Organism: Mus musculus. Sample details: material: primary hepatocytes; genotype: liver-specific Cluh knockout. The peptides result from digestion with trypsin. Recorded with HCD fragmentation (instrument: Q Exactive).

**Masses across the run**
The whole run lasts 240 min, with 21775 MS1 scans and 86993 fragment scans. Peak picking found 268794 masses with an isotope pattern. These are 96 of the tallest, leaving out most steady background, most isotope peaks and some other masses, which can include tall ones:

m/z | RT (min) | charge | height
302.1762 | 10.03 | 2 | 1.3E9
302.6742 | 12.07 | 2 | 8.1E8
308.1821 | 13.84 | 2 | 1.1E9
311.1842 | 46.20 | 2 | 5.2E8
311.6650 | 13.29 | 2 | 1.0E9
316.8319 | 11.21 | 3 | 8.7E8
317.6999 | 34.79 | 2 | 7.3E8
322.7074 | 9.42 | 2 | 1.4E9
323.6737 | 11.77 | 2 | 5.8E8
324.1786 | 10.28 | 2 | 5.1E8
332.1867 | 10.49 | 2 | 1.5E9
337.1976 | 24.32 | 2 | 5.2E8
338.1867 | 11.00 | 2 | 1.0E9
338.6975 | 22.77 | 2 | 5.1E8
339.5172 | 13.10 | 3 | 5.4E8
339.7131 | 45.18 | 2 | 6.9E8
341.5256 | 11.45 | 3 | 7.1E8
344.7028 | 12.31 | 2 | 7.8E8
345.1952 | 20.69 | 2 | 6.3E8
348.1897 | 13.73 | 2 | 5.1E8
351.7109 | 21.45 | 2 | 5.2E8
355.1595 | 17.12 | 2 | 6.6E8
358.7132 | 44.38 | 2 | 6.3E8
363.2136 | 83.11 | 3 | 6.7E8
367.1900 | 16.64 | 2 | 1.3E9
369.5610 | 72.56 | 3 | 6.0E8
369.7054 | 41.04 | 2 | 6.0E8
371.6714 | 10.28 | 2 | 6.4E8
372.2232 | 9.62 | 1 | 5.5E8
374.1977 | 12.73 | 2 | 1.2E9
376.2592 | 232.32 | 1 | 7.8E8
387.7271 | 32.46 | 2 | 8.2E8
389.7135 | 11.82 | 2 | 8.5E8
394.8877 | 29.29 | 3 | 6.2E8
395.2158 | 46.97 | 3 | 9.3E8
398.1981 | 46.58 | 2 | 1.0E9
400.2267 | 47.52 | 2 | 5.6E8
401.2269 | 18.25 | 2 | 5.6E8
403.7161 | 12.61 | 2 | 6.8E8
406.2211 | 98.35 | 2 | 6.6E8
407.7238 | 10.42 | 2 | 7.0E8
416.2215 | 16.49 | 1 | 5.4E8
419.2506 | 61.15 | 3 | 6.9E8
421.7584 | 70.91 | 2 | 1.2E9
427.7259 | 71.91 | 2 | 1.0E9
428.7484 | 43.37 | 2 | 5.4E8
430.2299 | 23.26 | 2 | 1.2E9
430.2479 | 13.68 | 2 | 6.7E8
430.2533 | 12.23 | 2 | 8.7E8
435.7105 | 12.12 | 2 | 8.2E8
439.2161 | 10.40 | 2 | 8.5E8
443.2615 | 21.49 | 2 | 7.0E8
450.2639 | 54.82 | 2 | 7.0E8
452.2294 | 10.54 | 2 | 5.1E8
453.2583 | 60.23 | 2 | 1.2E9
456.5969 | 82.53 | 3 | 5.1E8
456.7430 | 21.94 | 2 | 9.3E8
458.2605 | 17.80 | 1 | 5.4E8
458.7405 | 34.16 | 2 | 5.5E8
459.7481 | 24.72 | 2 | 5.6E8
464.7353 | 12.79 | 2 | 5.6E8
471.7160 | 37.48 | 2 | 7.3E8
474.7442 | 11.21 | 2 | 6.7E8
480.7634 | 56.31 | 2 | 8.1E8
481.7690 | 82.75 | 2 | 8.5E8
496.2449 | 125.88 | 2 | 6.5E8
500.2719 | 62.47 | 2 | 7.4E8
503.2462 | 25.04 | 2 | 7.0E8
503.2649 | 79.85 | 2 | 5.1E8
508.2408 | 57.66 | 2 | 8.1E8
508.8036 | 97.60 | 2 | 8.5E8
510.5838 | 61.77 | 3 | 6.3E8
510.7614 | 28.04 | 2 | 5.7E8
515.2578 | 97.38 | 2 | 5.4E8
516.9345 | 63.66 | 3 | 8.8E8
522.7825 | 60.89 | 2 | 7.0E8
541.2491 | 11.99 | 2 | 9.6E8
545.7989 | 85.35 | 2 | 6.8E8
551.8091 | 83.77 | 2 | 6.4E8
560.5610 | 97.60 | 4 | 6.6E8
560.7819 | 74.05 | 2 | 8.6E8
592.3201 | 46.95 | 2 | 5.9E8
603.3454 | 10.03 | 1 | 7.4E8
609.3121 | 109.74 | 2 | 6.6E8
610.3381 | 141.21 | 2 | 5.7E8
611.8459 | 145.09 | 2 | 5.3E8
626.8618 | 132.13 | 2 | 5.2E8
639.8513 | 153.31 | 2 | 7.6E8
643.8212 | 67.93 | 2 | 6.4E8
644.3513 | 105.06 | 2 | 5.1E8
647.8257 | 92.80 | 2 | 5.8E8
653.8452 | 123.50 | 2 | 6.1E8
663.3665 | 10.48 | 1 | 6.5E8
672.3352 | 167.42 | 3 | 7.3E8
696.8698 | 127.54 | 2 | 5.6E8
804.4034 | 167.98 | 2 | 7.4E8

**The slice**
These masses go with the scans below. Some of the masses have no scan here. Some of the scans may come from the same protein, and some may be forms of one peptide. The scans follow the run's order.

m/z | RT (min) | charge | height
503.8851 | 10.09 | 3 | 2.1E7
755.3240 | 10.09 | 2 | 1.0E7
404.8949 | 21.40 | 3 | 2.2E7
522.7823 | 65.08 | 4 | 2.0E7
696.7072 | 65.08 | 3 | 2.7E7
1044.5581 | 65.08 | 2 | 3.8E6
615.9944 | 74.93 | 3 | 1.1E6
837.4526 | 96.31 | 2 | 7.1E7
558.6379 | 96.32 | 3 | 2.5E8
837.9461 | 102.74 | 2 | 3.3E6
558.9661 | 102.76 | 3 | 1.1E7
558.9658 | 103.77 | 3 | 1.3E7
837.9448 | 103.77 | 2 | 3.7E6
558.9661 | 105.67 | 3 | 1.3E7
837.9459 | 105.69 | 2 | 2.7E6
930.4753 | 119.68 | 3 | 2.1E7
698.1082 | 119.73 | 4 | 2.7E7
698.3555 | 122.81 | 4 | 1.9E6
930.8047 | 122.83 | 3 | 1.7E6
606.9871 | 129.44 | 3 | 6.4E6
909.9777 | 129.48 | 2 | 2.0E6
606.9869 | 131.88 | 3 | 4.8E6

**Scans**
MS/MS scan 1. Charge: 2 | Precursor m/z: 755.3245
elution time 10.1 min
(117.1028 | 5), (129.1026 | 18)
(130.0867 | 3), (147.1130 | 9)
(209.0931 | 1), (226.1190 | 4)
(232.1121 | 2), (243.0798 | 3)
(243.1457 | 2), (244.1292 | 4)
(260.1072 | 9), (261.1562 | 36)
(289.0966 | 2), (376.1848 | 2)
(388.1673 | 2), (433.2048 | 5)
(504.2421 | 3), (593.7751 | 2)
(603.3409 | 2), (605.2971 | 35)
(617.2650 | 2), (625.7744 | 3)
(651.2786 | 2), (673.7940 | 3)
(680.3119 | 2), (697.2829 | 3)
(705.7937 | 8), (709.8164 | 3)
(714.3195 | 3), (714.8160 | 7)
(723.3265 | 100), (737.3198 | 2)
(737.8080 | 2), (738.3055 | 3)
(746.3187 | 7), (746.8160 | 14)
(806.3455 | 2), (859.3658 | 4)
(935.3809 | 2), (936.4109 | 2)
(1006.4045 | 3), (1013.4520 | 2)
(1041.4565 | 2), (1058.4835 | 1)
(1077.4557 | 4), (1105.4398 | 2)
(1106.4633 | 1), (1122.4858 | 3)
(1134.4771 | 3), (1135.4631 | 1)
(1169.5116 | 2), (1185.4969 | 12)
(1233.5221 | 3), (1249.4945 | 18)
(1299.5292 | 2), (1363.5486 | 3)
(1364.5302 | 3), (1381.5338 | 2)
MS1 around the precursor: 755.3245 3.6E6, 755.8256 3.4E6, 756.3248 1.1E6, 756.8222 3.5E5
Ions assigned: 129.1026 [y1-H2O+], 130.0867 [y1-NH3+], 147.1130 [y1+], 232.1121 [a2+], 243.1457 [y2-H2O+], 244.1292 [y2-NH3+], 260.1072 [b2+], 261.1562 [y2+], 289.0966 [internal C[Carbamidomethyl]Q], 376.1848 [y3+], 388.1673 [b3+], 433.2048 [y4+], 504.2421 [y5+], 593.7751 [y11-CH4SO++], 617.2650 [y11-NH3++], 625.7744 [y11++], 651.2786 [y6+], 673.7940 [y12-CH4SO++], 697.2829 [y12-NH3++], 705.7937 [y12++], 723.3265 [parent-CH4SO++], 746.3187 [parent-H2O++], 746.8160 [parent-NH3++], 859.3658 [b7+], 936.4109 [y8+], 1006.4045 [b8+], 1013.4520 [b9-CH4SO+], 1058.4835 [y10-CH4SO+], 1077.4557 [b9+], 1105.4398 [y10-NH3+], 1122.4858 [y10+], 1134.4771 [b10+], 1185.4969 [b11-CH4SO+], 1233.5221 [y11-NH3+], 1249.4945 [b11+], 1363.5486 [b12+]
Candidate: VC[Carbamidomethyl]QGEREM[Oxidation]AGDNK, firm, 99%
Protein: Stress-70 protein, mitochondrial (Hspa9, P38647)

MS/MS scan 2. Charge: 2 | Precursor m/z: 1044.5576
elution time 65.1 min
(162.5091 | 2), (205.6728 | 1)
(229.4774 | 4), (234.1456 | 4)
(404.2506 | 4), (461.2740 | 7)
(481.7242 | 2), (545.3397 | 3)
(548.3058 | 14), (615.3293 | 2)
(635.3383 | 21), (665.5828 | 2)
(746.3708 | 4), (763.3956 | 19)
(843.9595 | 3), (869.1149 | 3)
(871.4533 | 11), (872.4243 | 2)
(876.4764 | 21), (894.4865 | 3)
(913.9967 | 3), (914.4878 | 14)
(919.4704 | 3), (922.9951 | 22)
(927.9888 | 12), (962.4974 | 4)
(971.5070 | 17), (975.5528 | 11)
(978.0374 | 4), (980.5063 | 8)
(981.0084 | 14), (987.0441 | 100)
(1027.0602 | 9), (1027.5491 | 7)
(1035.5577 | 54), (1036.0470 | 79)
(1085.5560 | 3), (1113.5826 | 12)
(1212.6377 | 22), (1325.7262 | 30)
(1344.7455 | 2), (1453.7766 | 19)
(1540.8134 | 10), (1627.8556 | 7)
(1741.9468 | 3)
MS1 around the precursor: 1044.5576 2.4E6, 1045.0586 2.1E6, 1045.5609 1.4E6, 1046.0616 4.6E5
Ions assigned: 234.1456 [y2+], 404.2506 [y4+], 461.2740 [y5+], 548.3058 [y6+], 615.3293 [b6+], 635.3383 [y7+], 746.3708 [y8-NH3+], 763.3956 [y8+], 843.9595 [y16++], 871.4533 [b17++], 872.4243 [b8+], 876.4764 [y9+], 894.4865 [y17++], 913.9967 [y18-H2O++], 914.4878 [y18-NH3++], 919.4704 [b18-NH3++], 922.9951 [y18++], 927.9888 [b18++], 962.4974 [b19-H2O++], 971.5070 [b19++], 975.5528 [y10+], 978.0374 [y19-H2O++], 987.0441 [y19++], 1035.5577 [parent-H2O++], 1036.0470 [parent-NH3++], 1113.5826 [b10+], 1212.6377 [b11+], 1325.7262 [b12+], 1344.7455 [y13+], 1453.7766 [b13+], 1540.8134 [b14+], 1627.8556 [b15+]
Candidate: DKGTGREQQIVIQSSGGLSK, firm, 99%
Protein: Stress-70 protein, mitochondrial (Hspa9, P38647)

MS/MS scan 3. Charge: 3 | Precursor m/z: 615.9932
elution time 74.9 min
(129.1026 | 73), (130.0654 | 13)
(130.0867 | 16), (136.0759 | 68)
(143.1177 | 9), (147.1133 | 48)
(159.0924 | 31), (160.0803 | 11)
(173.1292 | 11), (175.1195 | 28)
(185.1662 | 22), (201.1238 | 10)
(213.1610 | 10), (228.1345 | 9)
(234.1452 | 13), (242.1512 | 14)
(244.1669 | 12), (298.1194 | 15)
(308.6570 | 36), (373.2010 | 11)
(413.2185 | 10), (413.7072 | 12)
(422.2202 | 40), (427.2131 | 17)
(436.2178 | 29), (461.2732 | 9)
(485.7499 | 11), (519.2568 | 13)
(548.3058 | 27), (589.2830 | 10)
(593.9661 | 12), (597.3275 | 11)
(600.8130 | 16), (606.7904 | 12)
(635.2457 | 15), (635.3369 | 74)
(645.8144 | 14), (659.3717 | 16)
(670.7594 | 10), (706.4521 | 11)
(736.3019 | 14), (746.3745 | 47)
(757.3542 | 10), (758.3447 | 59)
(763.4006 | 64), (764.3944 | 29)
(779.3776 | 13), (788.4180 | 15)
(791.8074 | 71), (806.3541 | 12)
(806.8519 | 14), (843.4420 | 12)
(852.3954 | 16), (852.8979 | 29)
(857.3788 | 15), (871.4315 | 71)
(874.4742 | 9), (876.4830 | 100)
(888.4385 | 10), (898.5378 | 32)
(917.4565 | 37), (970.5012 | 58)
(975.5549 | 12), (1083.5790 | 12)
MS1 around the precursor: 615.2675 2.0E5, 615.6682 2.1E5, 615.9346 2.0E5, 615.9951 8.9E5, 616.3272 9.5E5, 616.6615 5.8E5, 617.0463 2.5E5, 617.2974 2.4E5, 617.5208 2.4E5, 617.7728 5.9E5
Ions assigned: 129.1026 [y1-H2O+], 130.0867 [y1-NH3+], 147.1133 [y1+], 173.1292 [internal LS-CO], 185.1662 [internal IV-CO], 201.1238 [internal LS], 213.1610 [internal IV], 228.1345 [internal GGL], 234.1452 [y2+], 242.1512 [internal QI], 373.2010 [y8-H2O++], 427.2131 [b8-H2O++], 436.2178 [b8++], 461.2732 [y5+], 485.7499 [b9++], 548.3058 [y6+], 635.3369 [y7+], 746.3745 [y8-NH3+], 758.3447 [b7+], 763.4006 [y8+], 871.4315 [b8+], 876.4830 [y9+], 970.5012 [b9+], 975.5549 [y10+], 1083.5790 [b10+]
Candidate: GTGREQ[Deamidated]QIVIQSSGGLSK, tentative, 50% or GTGREQQ[Deamidated]IVIQSSGGLSK, tentative, 45%
The fragments leave the site open.
Protein: Stress-70 protein, mitochondrial (Hspa9, P38647)

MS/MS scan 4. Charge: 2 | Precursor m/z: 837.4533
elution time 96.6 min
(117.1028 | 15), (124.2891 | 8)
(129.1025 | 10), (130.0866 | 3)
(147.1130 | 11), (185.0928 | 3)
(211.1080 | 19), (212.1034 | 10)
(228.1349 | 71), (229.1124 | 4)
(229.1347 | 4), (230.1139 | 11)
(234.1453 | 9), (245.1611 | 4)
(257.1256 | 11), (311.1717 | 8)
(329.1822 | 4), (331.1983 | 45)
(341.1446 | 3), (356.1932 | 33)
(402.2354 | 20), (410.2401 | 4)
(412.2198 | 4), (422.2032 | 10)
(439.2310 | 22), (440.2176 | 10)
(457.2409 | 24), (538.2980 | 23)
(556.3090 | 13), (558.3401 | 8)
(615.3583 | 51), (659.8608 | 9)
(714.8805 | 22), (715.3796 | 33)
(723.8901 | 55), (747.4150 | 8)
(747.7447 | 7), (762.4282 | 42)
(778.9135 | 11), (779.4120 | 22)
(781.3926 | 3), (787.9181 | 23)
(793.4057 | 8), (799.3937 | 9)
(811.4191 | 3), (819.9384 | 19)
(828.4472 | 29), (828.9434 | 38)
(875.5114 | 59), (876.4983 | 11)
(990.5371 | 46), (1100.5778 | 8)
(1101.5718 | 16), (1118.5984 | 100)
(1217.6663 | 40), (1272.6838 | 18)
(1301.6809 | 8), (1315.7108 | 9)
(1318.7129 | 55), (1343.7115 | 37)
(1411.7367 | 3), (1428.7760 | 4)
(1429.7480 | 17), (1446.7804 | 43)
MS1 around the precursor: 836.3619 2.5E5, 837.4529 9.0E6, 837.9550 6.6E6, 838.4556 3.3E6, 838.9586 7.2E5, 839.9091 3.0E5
Ions assigned: 129.1025 [y1-H2O+], 130.0866 [y1-NH3+], 147.1130 [y1+], 185.0928 [internal PS], 211.1080 [b2-NH3+], 212.1034 [internal QT-H2O], 228.1349 [b2+], 230.1139 [internal QT], 234.1453 [y2+], 257.1256 [internal QQ], 311.1717 [internal QTV-H2O], 329.1822 [internal QTV], 331.1983 [y3+], 356.1932 [b3+], 402.2354 [y4+], 439.2310 [b4-H2O+], 440.2176 [b4-NH3+], 457.2409 [b4+], 538.2980 [b5-H2O+], 556.3090 [b5+], 558.3401 [y5+], 615.3583 [y6+], 659.8608 [y12++], 714.8805 [y13-H2O++], 715.3796 [y13-NH3++], 723.8901 [y13++], 762.4282 [y7+], 778.9135 [y14-H2O++], 779.4120 [y14-NH3++], 781.3926 [b7-H2O+], 787.9181 [y14++], 799.3937 [b7+], 828.4472 [parent-H2O++], 828.9434 [parent-NH3++], 875.5114 [y8+], 990.5371 [y9+], 1100.5778 [y10-H2O+], 1101.5718 [y10-NH3+], 1118.5984 [y10+], 1217.6663 [y11+], 1301.6809 [y12-NH3+], 1315.7108 [a12+], 1318.7129 [y12+], 1343.7115 [b12+], 1429.7480 [y13-NH3+], 1446.7804 [y13+]
Candidate: VQQTVQDLFGRAPSK, firm, 99%
Protein: Stress-70 protein, mitochondrial (Hspa9, P38647)

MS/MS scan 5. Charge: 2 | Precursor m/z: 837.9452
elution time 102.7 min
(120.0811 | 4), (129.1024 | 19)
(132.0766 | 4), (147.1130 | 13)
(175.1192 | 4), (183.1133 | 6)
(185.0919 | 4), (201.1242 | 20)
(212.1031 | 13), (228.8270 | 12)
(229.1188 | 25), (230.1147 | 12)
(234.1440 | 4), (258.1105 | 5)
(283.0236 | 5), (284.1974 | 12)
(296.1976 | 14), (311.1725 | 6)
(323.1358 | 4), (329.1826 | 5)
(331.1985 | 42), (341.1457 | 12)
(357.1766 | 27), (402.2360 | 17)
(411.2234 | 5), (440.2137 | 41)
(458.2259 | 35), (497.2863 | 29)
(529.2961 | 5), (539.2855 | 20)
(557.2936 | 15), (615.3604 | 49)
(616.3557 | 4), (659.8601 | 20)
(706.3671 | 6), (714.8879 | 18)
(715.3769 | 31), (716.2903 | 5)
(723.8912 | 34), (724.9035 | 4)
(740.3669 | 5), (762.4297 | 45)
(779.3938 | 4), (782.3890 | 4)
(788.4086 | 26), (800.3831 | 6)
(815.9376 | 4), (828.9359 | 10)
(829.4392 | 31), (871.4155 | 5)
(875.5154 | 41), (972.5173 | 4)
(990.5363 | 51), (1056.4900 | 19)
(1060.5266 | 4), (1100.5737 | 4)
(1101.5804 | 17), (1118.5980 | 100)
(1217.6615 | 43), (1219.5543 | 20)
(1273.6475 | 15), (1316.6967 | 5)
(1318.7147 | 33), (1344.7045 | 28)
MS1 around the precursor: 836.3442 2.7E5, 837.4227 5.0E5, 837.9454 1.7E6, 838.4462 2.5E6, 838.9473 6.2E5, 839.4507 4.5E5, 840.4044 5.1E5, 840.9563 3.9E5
Against scan 4, this peptide measures about 0.98 Da heavier. Shared peaks include that scan's y7+, y8+, y9+, y10+, y11+, y12+, y12++ and y13++. Shifted by that mass: scan 4's b2+ to 229.1188, b3+ to 357.1766, b4+ to 458.2259, b5+ to 557.2936, b7+ to 800.3831.
Ions assigned: 120.0811 [imm F], 129.1024 [y1-H2O+], 147.1130 [y1+], 185.0919 [internal PS], 201.1242 [a2+], 212.1031 [internal QT-H2O], 229.1188 [b2+], 230.1147 [internal QT], 234.1440 [y2+], 258.1105 [internal Q[Deamidated]Q], 329.1826 [a3+], 331.1985 [y3+], 357.1766 [b3+], 402.2360 [y4+], 440.2137 [b4-H2O+], 458.2259 [b4+], 529.2961 [a5+], 539.2855 [b5-H2O+], 557.2936 [b5+], 615.3604 [y6+], 659.8601 [y12++], 714.8879 [y13-H2O++], 715.3769 [y13-NH3++], 723.8912 [y13++], 762.4297 [y7+], 779.3938 [y14-H2O++], 788.4086 [y14++], 800.3831 [b7+], 828.9359 [parent-H2O++], 829.4392 [parent-NH3++], 875.5154 [y8+], 972.5173 [y9-H2O+], 990.5363 [y9+], 1060.5266 [b9+], 1100.5737 [y10-H2O+], 1101.5804 [y10-NH3+], 1118.5980 [y10+], 1217.6615 [y11+], 1273.6475 [b11+], 1316.6967 [a12+], 1318.7147 [y12+], 1344.7045 [b12+]
Candidate: VQ[Deamidated]QTVQDLFGRAPSK, firm, 99%
Protein: Stress-70 protein, mitochondrial (Hspa9, P38647)

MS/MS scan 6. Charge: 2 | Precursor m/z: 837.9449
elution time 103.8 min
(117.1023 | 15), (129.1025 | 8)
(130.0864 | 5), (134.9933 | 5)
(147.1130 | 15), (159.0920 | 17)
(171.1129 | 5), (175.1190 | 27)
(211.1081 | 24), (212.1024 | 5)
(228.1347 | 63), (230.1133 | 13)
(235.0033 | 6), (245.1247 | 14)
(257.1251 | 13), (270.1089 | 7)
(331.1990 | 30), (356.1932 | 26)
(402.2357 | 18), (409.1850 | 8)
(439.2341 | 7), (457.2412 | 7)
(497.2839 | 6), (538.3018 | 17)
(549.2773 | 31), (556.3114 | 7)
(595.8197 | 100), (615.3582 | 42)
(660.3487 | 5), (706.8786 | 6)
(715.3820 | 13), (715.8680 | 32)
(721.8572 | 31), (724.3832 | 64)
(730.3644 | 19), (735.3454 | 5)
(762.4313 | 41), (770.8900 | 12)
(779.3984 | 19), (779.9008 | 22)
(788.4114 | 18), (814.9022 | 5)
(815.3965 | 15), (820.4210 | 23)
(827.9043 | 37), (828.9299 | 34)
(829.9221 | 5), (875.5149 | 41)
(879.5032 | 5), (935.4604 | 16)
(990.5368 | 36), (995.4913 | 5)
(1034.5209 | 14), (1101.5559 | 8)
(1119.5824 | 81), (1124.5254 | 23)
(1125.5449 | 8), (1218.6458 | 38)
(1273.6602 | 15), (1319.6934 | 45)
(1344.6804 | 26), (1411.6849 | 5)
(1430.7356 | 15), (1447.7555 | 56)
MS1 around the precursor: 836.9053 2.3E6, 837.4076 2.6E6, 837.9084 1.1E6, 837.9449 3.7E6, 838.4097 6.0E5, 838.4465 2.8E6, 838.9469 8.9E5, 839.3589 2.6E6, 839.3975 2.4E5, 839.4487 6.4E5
The same precursor as scan 5. A modification may sit on another residue here, which would move the fragments between the two sites. Shared peaks include that scan's y1+, y3+, y4+, y6+, y7+, y8+, y9+ and y14++.
Ions assigned: 129.1025 [y1-H2O+], 130.0864 [y1-NH3+], 147.1130 [y1+], 211.1081 [b2-NH3+], 212.1024 [internal QT-H2O], 228.1347 [b2+], 230.1133 [internal QT], 257.1251 [internal QQ], 331.1990 [y3+], 356.1932 [b3+], 402.2357 [y4+], 439.2341 [b4-H2O+], 457.2412 [b4+], 538.3018 [b5-H2O+], 556.3114 [b5+], 615.3582 [y6+], 660.3487 [y12++], 715.3820 [y13-H2O++], 715.8680 [y13-NH3++], 724.3832 [y13++], 762.4313 [y7+], 779.3984 [y14-H2O++], 779.9008 [y14-NH3++], 788.4114 [y14++], 875.5149 [y8+], 990.5368 [y9+], 1119.5824 [y10+], 1218.6458 [y11+], 1273.6602 [b11+], 1319.6934 [y12+], 1344.6804 [b12+], 1430.7356 [y13-NH3+], 1447.7555 [y13+]
Candidate: VQQTVQ[Deamidated]DLFGRAPSK, firm, 99%
Protein: Stress-70 protein, mitochondrial (Hspa9, P38647)

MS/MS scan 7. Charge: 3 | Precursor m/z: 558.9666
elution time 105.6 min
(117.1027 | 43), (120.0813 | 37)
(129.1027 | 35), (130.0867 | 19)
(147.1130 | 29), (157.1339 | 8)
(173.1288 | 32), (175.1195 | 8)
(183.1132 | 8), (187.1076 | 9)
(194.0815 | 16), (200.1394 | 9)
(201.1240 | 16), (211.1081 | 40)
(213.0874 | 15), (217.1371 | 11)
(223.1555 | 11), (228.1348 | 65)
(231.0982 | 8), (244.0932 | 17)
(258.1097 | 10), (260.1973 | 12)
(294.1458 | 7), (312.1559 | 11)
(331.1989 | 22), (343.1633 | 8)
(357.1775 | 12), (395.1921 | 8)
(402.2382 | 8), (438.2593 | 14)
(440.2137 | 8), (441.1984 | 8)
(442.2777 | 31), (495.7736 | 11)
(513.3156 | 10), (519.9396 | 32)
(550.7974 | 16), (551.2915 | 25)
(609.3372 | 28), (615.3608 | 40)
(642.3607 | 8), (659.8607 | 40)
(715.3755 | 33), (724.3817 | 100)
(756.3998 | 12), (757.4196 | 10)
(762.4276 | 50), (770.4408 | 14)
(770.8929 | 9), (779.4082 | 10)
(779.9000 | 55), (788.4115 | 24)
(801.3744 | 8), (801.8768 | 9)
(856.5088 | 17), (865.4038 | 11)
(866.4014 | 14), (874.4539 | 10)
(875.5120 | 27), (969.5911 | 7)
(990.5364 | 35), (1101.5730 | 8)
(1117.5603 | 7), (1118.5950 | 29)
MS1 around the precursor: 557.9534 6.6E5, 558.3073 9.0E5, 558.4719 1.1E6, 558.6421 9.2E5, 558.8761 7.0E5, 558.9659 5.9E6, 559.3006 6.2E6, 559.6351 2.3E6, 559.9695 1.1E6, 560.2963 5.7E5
Same neutral mass as scan 5, in a different charge state, but 3 min later. A modification may sit on another residue here, which would move the fragments between the two sites. Shared peaks include that scan's y4+, y6+, y7+, y8+, y9+, y10+, y12++ and y14++.
Ions assigned: 120.0813 [imm F], 129.1027 [y1-H2O+], 130.0867 [y1-NH3+], 147.1130 [y1+], 173.1288 [internal TV-CO], 183.1132 [internal TV-H2O], 200.1394 [a2+], 201.1240 [internal TV], 211.1081 [b2-NH3+], 213.0874 [internal Q[Deamidated]T-H2O], 228.1348 [b2+], 231.0982 [internal Q[Deamidated]T], 244.0932 [internal QD], 258.1097 [internal QQ[Deamidated]], 331.1989 [y3+], 343.1633 [internal VQD], 357.1775 [b3+], 402.2382 [y4+], 438.2593 [y8++], 440.2137 [b4-H2O+], 441.1984 [b4-NH3+], 495.7736 [y9++], 550.7974 [y10-H2O++], 551.2915 [y10-NH3++], 609.3372 [y11++], 615.3608 [y6+], 659.8607 [y12++], 715.3755 [y13-H2O++], 724.3817 [y13++], 762.4276 [y7+], 779.4082 [y14-H2O++], 779.9000 [y14-NH3++], 788.4115 [y14++], 875.5120 [y8+], 990.5364 [y9+], 1101.5730 [y10-NH3+], 1117.5603 [b10+], 1118.5950 [y10+]
Candidate: VQQ[Deamidated]TVQDLFGRAPSK, firm, 99%
Protein: Stress-70 protein, mitochondrial (Hspa9, P38647)

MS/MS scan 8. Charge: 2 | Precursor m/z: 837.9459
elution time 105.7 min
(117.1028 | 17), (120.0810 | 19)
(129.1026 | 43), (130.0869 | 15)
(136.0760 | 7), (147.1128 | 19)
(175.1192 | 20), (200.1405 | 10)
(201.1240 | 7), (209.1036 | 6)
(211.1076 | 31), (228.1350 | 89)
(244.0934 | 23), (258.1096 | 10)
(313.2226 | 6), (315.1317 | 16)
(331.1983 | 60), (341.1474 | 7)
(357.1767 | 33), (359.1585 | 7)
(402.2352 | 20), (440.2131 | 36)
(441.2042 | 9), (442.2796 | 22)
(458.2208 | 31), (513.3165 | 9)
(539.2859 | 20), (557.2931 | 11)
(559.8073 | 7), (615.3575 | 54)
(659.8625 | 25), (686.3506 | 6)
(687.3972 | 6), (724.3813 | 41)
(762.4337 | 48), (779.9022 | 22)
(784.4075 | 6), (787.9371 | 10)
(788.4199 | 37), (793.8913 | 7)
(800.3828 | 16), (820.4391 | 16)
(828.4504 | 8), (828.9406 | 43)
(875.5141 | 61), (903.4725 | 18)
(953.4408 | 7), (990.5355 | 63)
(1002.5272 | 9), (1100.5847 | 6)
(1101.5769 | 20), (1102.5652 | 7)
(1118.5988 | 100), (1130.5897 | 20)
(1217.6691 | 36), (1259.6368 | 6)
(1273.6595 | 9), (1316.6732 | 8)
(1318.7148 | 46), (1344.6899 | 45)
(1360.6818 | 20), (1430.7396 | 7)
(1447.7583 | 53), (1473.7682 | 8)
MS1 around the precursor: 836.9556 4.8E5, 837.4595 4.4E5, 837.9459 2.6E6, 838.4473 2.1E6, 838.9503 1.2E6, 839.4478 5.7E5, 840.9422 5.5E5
The same neutral mass as scan 7, at another charge and at about the same time. The peaks in common include that scan's y6+, y7+, y8+, y9+, y10+, y12++, y13++ and y14++.
Ions assigned: 120.0810 [imm F], 129.1026 [y1-H2O+], 130.0869 [y1-NH3+], 147.1128 [y1+], 200.1405 [a2+], 201.1240 [internal TV], 211.1076 [b2-NH3+], 228.1350 [b2+], 244.0934 [internal QD], 258.1096 [internal QQ[Deamidated]], 331.1983 [y3+], 341.1474 [internal QQ[Deamidated]T-H2O], 357.1767 [b3+], 359.1585 [internal QQ[Deamidated]T], 402.2352 [y4+], 440.2131 [b4-H2O+], 441.2042 [b4-NH3+], 458.2208 [b4+], 539.2859 [b5-H2O+], 557.2931 [b5+], 559.8073 [y10++], 615.3575 [y6+], 659.8625 [y12++], 724.3813 [y13++], 762.4337 [y7+], 779.9022 [y14-NH3++], 788.4199 [y14++], 800.3828 [b7+], 828.9406 [parent-H2O++], 875.5141 [y8+], 990.5355 [y9+], 1100.5847 [y10-H2O+], 1101.5769 [y10-NH3+], 1118.5988 [y10+], 1217.6691 [y11+], 1273.6595 [b11+], 1318.7148 [y12+], 1344.6899 [b12+], 1430.7396 [y13-NH3+], 1447.7583 [y13+]
Candidate: VQQ[Deamidated]TVQDLFGRAPSK, firm, 99%
Protein: Stress-70 protein, mitochondrial (Hspa9, P38647)

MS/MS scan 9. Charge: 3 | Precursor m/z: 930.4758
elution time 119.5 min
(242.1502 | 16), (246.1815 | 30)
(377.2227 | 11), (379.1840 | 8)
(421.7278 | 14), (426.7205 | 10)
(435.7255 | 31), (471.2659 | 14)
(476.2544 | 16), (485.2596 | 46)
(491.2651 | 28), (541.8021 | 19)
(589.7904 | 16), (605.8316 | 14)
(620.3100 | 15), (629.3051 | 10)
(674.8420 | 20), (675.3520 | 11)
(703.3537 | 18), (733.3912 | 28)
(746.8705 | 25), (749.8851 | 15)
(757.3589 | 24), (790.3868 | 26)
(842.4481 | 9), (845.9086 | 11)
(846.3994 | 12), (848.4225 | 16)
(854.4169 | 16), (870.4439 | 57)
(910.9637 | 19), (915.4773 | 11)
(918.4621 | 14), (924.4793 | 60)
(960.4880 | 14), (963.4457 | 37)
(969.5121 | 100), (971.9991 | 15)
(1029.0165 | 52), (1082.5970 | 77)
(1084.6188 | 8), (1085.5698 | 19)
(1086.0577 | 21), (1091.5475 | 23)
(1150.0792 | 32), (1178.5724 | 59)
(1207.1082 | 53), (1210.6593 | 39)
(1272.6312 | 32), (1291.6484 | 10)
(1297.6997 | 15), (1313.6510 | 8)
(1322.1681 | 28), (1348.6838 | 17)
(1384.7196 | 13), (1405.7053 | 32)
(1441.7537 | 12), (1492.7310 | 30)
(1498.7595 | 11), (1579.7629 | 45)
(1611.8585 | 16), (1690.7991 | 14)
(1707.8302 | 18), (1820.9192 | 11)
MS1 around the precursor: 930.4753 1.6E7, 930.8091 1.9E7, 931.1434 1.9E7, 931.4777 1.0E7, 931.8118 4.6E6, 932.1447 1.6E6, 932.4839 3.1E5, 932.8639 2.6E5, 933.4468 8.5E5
Ions assigned: 242.1502 [internal QI], 246.1815 [y2+], 377.2227 [y3+], 379.1840 [b7++], 426.7205 [b8-H2O++], 435.7255 [b8++], 476.2544 [b9-H2O++], 485.2596 [b9++], 491.2651 [y4+], 541.8021 [b10++], 589.7904 [y10++], 605.8316 [b11++], 620.3100 [y5+], 629.3051 [b6+], 674.8420 [y12++], 703.3537 [y13++], 733.3912 [y6+], 746.8705 [y14++], 749.8851 [b15++], 757.3589 [b7+], 790.3868 [y15++], 842.4481 [a8+], 845.9086 [y16-NH3++], 848.4225 [y7+], 854.4169 [y16++], 870.4439 [b8+], 910.9637 [y17++], 924.4793 [parent-H2O+++], 960.4880 [y18++], 963.4457 [y8+], 969.5121 [b9+], 1029.0165 [b20++], 1082.5970 [b10+], 1085.5698 [b21++], 1091.5475 [y9+], 1150.0792 [b22++], 1178.5724 [y10+], 1207.1082 [b23++], 1210.6593 [b11+], 1272.6312 [b24++], 1291.6484 [y11+], 1297.6997 [b12+], 1313.6510 [b25-NH3++], 1322.1681 [b25++], 1348.6838 [y12+], 1384.7196 [b13+], 1405.7053 [y13+], 1441.7537 [b14+], 1492.7310 [y14+], 1498.7595 [b15+], 1579.7629 [y15+], 1611.8585 [b16+], 1690.7991 [y16-NH3+], 1707.8302 [y16+], 1820.9192 [y17+]
Candidate: GTGREQQIVIQSSGGLSKDDIENMVK, firm, 99%
Protein: Stress-70 protein, mitochondrial (Hspa9, P38647)

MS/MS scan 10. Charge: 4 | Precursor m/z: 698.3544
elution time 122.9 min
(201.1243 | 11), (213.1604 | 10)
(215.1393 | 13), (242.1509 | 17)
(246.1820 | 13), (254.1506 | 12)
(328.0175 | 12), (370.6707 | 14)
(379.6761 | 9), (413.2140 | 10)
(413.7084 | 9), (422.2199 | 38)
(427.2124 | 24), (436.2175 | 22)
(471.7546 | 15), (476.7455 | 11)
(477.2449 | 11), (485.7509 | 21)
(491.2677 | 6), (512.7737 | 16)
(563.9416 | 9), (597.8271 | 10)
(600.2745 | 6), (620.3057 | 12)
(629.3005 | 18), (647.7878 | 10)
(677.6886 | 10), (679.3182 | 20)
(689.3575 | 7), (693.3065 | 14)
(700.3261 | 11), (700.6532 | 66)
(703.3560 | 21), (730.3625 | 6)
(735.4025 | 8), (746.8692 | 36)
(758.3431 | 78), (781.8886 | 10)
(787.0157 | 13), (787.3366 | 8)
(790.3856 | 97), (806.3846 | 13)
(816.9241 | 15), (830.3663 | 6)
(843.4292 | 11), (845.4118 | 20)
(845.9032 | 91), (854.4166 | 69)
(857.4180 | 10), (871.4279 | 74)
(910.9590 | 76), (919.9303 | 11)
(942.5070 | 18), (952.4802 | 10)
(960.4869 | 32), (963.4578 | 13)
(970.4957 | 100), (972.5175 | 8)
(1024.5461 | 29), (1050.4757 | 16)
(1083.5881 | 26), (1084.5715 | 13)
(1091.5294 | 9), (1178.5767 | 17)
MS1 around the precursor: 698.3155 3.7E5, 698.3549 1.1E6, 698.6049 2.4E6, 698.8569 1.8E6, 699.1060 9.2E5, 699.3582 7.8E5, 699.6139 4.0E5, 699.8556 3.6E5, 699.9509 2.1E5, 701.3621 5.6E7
Against scan 9, this peptide measures about 0.98 Da heavier. Recurring here: scan 9's y9+, y10+, y13++, y14++, y15++, y16++, y17++ and y18++. Shifted by that mass, divided by the ion's charge: scan 9's b7+ to 758.3431, b7++ to 379.6761, b8+ to 871.4279, b8++ to 436.2175, b9+ to 970.4957.
Ions assigned: 201.1243 [internal LS], 213.1604 [internal IV], 242.1509 [internal IQ], 246.1820 [y2+], 370.6707 [b7-H2O++], 379.6761 [b7++], 427.2124 [b8-H2O++], 436.2175 [b8++], 476.7455 [b9-H2O++], 477.2449 [b9-NH3++], 485.7509 [b9++], 491.2677 [y4+], 620.3057 [y5+], 629.3005 [b6+], 703.3560 [y13++], 746.8692 [y14++], 758.3431 [b7+], 790.3856 [y15++], 843.4292 [a8+], 845.4118 [y16-H2O++], 845.9032 [y16-NH3++], 854.4166 [y16++], 871.4279 [b8+], 910.9590 [y17++], 942.5070 [a9+], 952.4802 [b9-H2O+], 960.4869 [y18++], 963.4578 [y8+], 970.4957 [b9+], 1083.5881 [b10+], 1091.5294 [y9+], 1178.5767 [y10+]
Candidate: GTGREQQ[Deamidated]IVIQSSGGLSKDDIENMVK, good, 95%
Protein: Stress-70 protein, mitochondrial (Hspa9, P38647)

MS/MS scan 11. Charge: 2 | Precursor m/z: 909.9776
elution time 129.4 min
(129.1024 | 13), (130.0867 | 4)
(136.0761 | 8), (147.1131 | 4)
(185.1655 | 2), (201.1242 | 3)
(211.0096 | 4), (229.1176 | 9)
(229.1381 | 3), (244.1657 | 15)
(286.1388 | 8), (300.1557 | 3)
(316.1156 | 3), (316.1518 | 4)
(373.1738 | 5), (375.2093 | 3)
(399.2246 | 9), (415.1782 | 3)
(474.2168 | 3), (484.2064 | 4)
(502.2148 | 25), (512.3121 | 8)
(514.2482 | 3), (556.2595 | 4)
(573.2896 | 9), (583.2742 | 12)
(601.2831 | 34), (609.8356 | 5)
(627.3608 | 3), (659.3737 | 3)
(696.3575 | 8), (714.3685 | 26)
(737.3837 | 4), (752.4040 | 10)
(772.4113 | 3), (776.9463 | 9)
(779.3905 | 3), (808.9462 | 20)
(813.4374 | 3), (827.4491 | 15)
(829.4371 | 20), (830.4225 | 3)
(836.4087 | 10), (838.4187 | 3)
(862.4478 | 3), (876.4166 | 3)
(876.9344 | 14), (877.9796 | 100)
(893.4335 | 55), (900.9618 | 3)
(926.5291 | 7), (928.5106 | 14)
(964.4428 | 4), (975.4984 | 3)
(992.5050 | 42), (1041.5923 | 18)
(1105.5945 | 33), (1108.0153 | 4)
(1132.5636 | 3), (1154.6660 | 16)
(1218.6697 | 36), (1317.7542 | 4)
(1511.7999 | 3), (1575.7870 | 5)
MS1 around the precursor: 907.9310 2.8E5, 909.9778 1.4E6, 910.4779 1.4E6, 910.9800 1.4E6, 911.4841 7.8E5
Ions assigned: 129.1024 [y1-H2O+], 130.0867 [y1-NH3+], 147.1131 [y1+], 201.1242 [internal DI-CO], 229.1176 [internal DI], 244.1657 [y2+], 286.1388 [internal DIG], 300.1557 [internal IGE], 316.1518 [b3+], 373.1738 [b4+], 375.2093 [y3+], 399.2246 [internal IGEV], 474.2168 [a5+], 484.2064 [b5-H2O+], 502.2148 [b5+], 573.2896 [a6+], 583.2742 [b6-H2O+], 601.2831 [b6+], 609.8356 [y11++], 659.3737 [y12++], 696.3575 [b7-H2O+], 714.3685 [b7+], 752.4040 [y14++], 772.4113 [y7-CH4SO+], 776.9463 [y15-CH4SO++], 779.3905 [y6+], 808.9462 [y15++], 827.4491 [b8+], 829.4371 [y8-CH4SO+], 836.4087 [y7+], 876.4166 [y8-NH3+], 877.9796 [parent-CH4SO++], 893.4335 [y8+], 900.9618 [parent-H2O++], 926.5291 [b9+], 992.5050 [y9+], 1041.5923 [y10-CH4SO+], 1105.5945 [y10+], 1154.6660 [y11-CH4SO+], 1218.6697 [y11+], 1575.7870 [b15+]
Candidate: SDIGEVILVGGM[Oxidation]TRMPK, good, 90% or SDIGEVILVGGMTRM[Oxidation]PK, speculative, 5%
The fragments leave the site open.
Protein: Stress-70 protein, mitochondrial (Hspa9, P38647)

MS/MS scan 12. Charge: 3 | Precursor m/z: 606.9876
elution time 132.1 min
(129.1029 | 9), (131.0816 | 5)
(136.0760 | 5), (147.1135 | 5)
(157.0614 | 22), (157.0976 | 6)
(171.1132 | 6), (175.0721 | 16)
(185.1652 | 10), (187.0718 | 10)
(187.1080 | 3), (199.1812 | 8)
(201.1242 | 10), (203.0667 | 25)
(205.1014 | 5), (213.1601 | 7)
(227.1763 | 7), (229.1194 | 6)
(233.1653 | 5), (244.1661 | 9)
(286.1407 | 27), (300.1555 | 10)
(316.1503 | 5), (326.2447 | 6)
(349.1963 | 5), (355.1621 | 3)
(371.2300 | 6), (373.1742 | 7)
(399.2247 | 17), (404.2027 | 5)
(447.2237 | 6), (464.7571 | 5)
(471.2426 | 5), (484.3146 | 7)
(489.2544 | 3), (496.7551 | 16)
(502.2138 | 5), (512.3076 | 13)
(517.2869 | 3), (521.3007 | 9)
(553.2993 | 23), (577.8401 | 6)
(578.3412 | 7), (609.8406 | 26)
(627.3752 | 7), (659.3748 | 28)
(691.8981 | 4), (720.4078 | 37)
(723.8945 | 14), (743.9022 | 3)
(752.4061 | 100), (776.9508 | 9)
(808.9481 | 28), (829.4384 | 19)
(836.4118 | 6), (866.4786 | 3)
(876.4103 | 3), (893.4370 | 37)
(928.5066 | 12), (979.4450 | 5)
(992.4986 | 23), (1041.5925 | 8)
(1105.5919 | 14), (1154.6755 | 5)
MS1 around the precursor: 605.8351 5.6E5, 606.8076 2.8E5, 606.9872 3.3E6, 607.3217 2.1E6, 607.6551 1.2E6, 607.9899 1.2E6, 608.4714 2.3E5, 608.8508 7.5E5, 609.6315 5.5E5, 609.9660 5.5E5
The same neutral mass as scan 11, in a different charge state, but 3 min later. A modification may sit on another residue here, which would move the fragments between the two sites. Shared peaks include that scan's y7+, y8+, y9+, y10+, y11++, y12++, y14++ and y15++.
Ions assigned: 129.1029 [y1-H2O+], 147.1135 [y1+], 157.0976 [internal VG], 171.1132 [internal IG], 175.0721 [a2+], 185.1652 [internal VI-CO], 187.0718 [internal GE], 199.1812 [internal IL-CO], 201.1242 [internal DI-CO], 203.0667 [b2+], 213.1601 [internal VI], 227.1763 [internal IL], 229.1194 [internal DI], 244.1661 [y2+], 286.1407 [internal DIG], 300.1555 [internal IGE], 316.1503 [b3+], 326.2447 [internal VIL], 355.1621 [b4-H2O+], 373.1742 [b4+], 399.2247 [internal IGEV], 447.2237 [y8++], 464.7571 [y9-CH4SO++], 496.7551 [y9++], 502.2138 [b5+], 521.3007 [y10-CH4SO++], 553.2993 [y10++], 577.8401 [y11-CH4SO++], 578.3412 [y11-CH4SO++ M+1], 609.8406 [y11++], 627.3752 [y12-CH4SO++], 659.3748 [y12++], 691.8981 [y13-CH4SO++], 720.4078 [y14-CH4SO++], 723.8945 [y13++], 743.9022 [y14-NH3++], 752.4061 [y14++], 776.9508 [y15-CH4SO++], 808.9481 [y15++], 829.4384 [y8-CH4SO+], 836.4118 [y7+], 876.4103 [y8-NH3+], 893.4370 [y8+], 928.5066 [y9-CH4SO+], 992.4986 [y9+], 1041.5925 [y10-CH4SO+], 1105.5919 [y10+], 1154.6755 [y11-CH4SO+]
Candidate: SDIGEVILVGGMTRM[Oxidation]PK, tentative, 50% or SDIGEVILVGGM[Oxidation]TRMPK, tentative, 45%
The fragments leave the site open.
Protein: Stress-70 protein, mitochondrial (Hspa9, P38647)

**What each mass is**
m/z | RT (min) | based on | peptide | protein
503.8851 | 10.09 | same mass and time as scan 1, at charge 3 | VC[Carbamidomethyl]QGEREM[Oxidation]AGDNK | Hspa9
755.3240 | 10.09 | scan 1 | VC[Carbamidomethyl]QGEREM[Oxidation]AGDNK | Hspa9
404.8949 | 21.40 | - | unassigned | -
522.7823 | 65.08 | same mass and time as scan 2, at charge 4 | DKGTGREQQIVIQSSGGLSK | Hspa9
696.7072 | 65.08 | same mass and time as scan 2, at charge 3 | DKGTGREQQIVIQSSGGLSK | Hspa9
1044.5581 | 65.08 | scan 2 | DKGTGREQQIVIQSSGGLSK | Hspa9
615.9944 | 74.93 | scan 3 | GTGREQ[Deamidated]QIVIQSSGGLSK (site uncertain) | Hspa9
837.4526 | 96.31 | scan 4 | VQQTVQDLFGRAPSK | Hspa9
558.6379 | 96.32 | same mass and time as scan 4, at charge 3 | VQQTVQDLFGRAPSK | Hspa9
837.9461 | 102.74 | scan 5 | VQ[Deamidated]QTVQDLFGRAPSK | Hspa9
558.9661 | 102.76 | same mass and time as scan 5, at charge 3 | VQ[Deamidated]QTVQDLFGRAPSK | Hspa9
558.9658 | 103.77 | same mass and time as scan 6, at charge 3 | VQQTVQ[Deamidated]DLFGRAPSK | Hspa9
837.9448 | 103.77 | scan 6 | VQQTVQ[Deamidated]DLFGRAPSK | Hspa9
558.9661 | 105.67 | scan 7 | VQQ[Deamidated]TVQDLFGRAPSK | Hspa9
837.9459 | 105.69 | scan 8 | VQQ[Deamidated]TVQDLFGRAPSK | Hspa9
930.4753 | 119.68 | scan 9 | GTGREQQIVIQSSGGLSKDDIENMVK | Hspa9
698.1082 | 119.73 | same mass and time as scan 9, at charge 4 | GTGREQQIVIQSSGGLSKDDIENMVK | Hspa9
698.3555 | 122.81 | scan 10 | GTGREQQ[Deamidated]IVIQSSGGLSKDDIENMVK | Hspa9
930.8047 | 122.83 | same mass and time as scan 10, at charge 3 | GTGREQQ[Deamidated]IVIQSSGGLSKDDIENMVK | Hspa9
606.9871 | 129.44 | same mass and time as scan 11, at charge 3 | SDIGEVILVGGM[Oxidation]TRMPK (site uncertain) | Hspa9
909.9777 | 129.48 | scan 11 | SDIGEVILVGGM[Oxidation]TRMPK (site uncertain) | Hspa9
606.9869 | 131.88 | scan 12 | SDIGEVILVGGMTRM[Oxidation]PK (site uncertain) | Hspa9

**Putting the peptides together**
- Scans 1, 2, 3, 4, 5, 6, 7, 8, 9, 10, 11 and 12: 6 peptides of Stress-70 protein, mitochondrial (Hspa9, P38647). These scans cover residues 378-409, 486-498 and 536-563 of its 679 residues.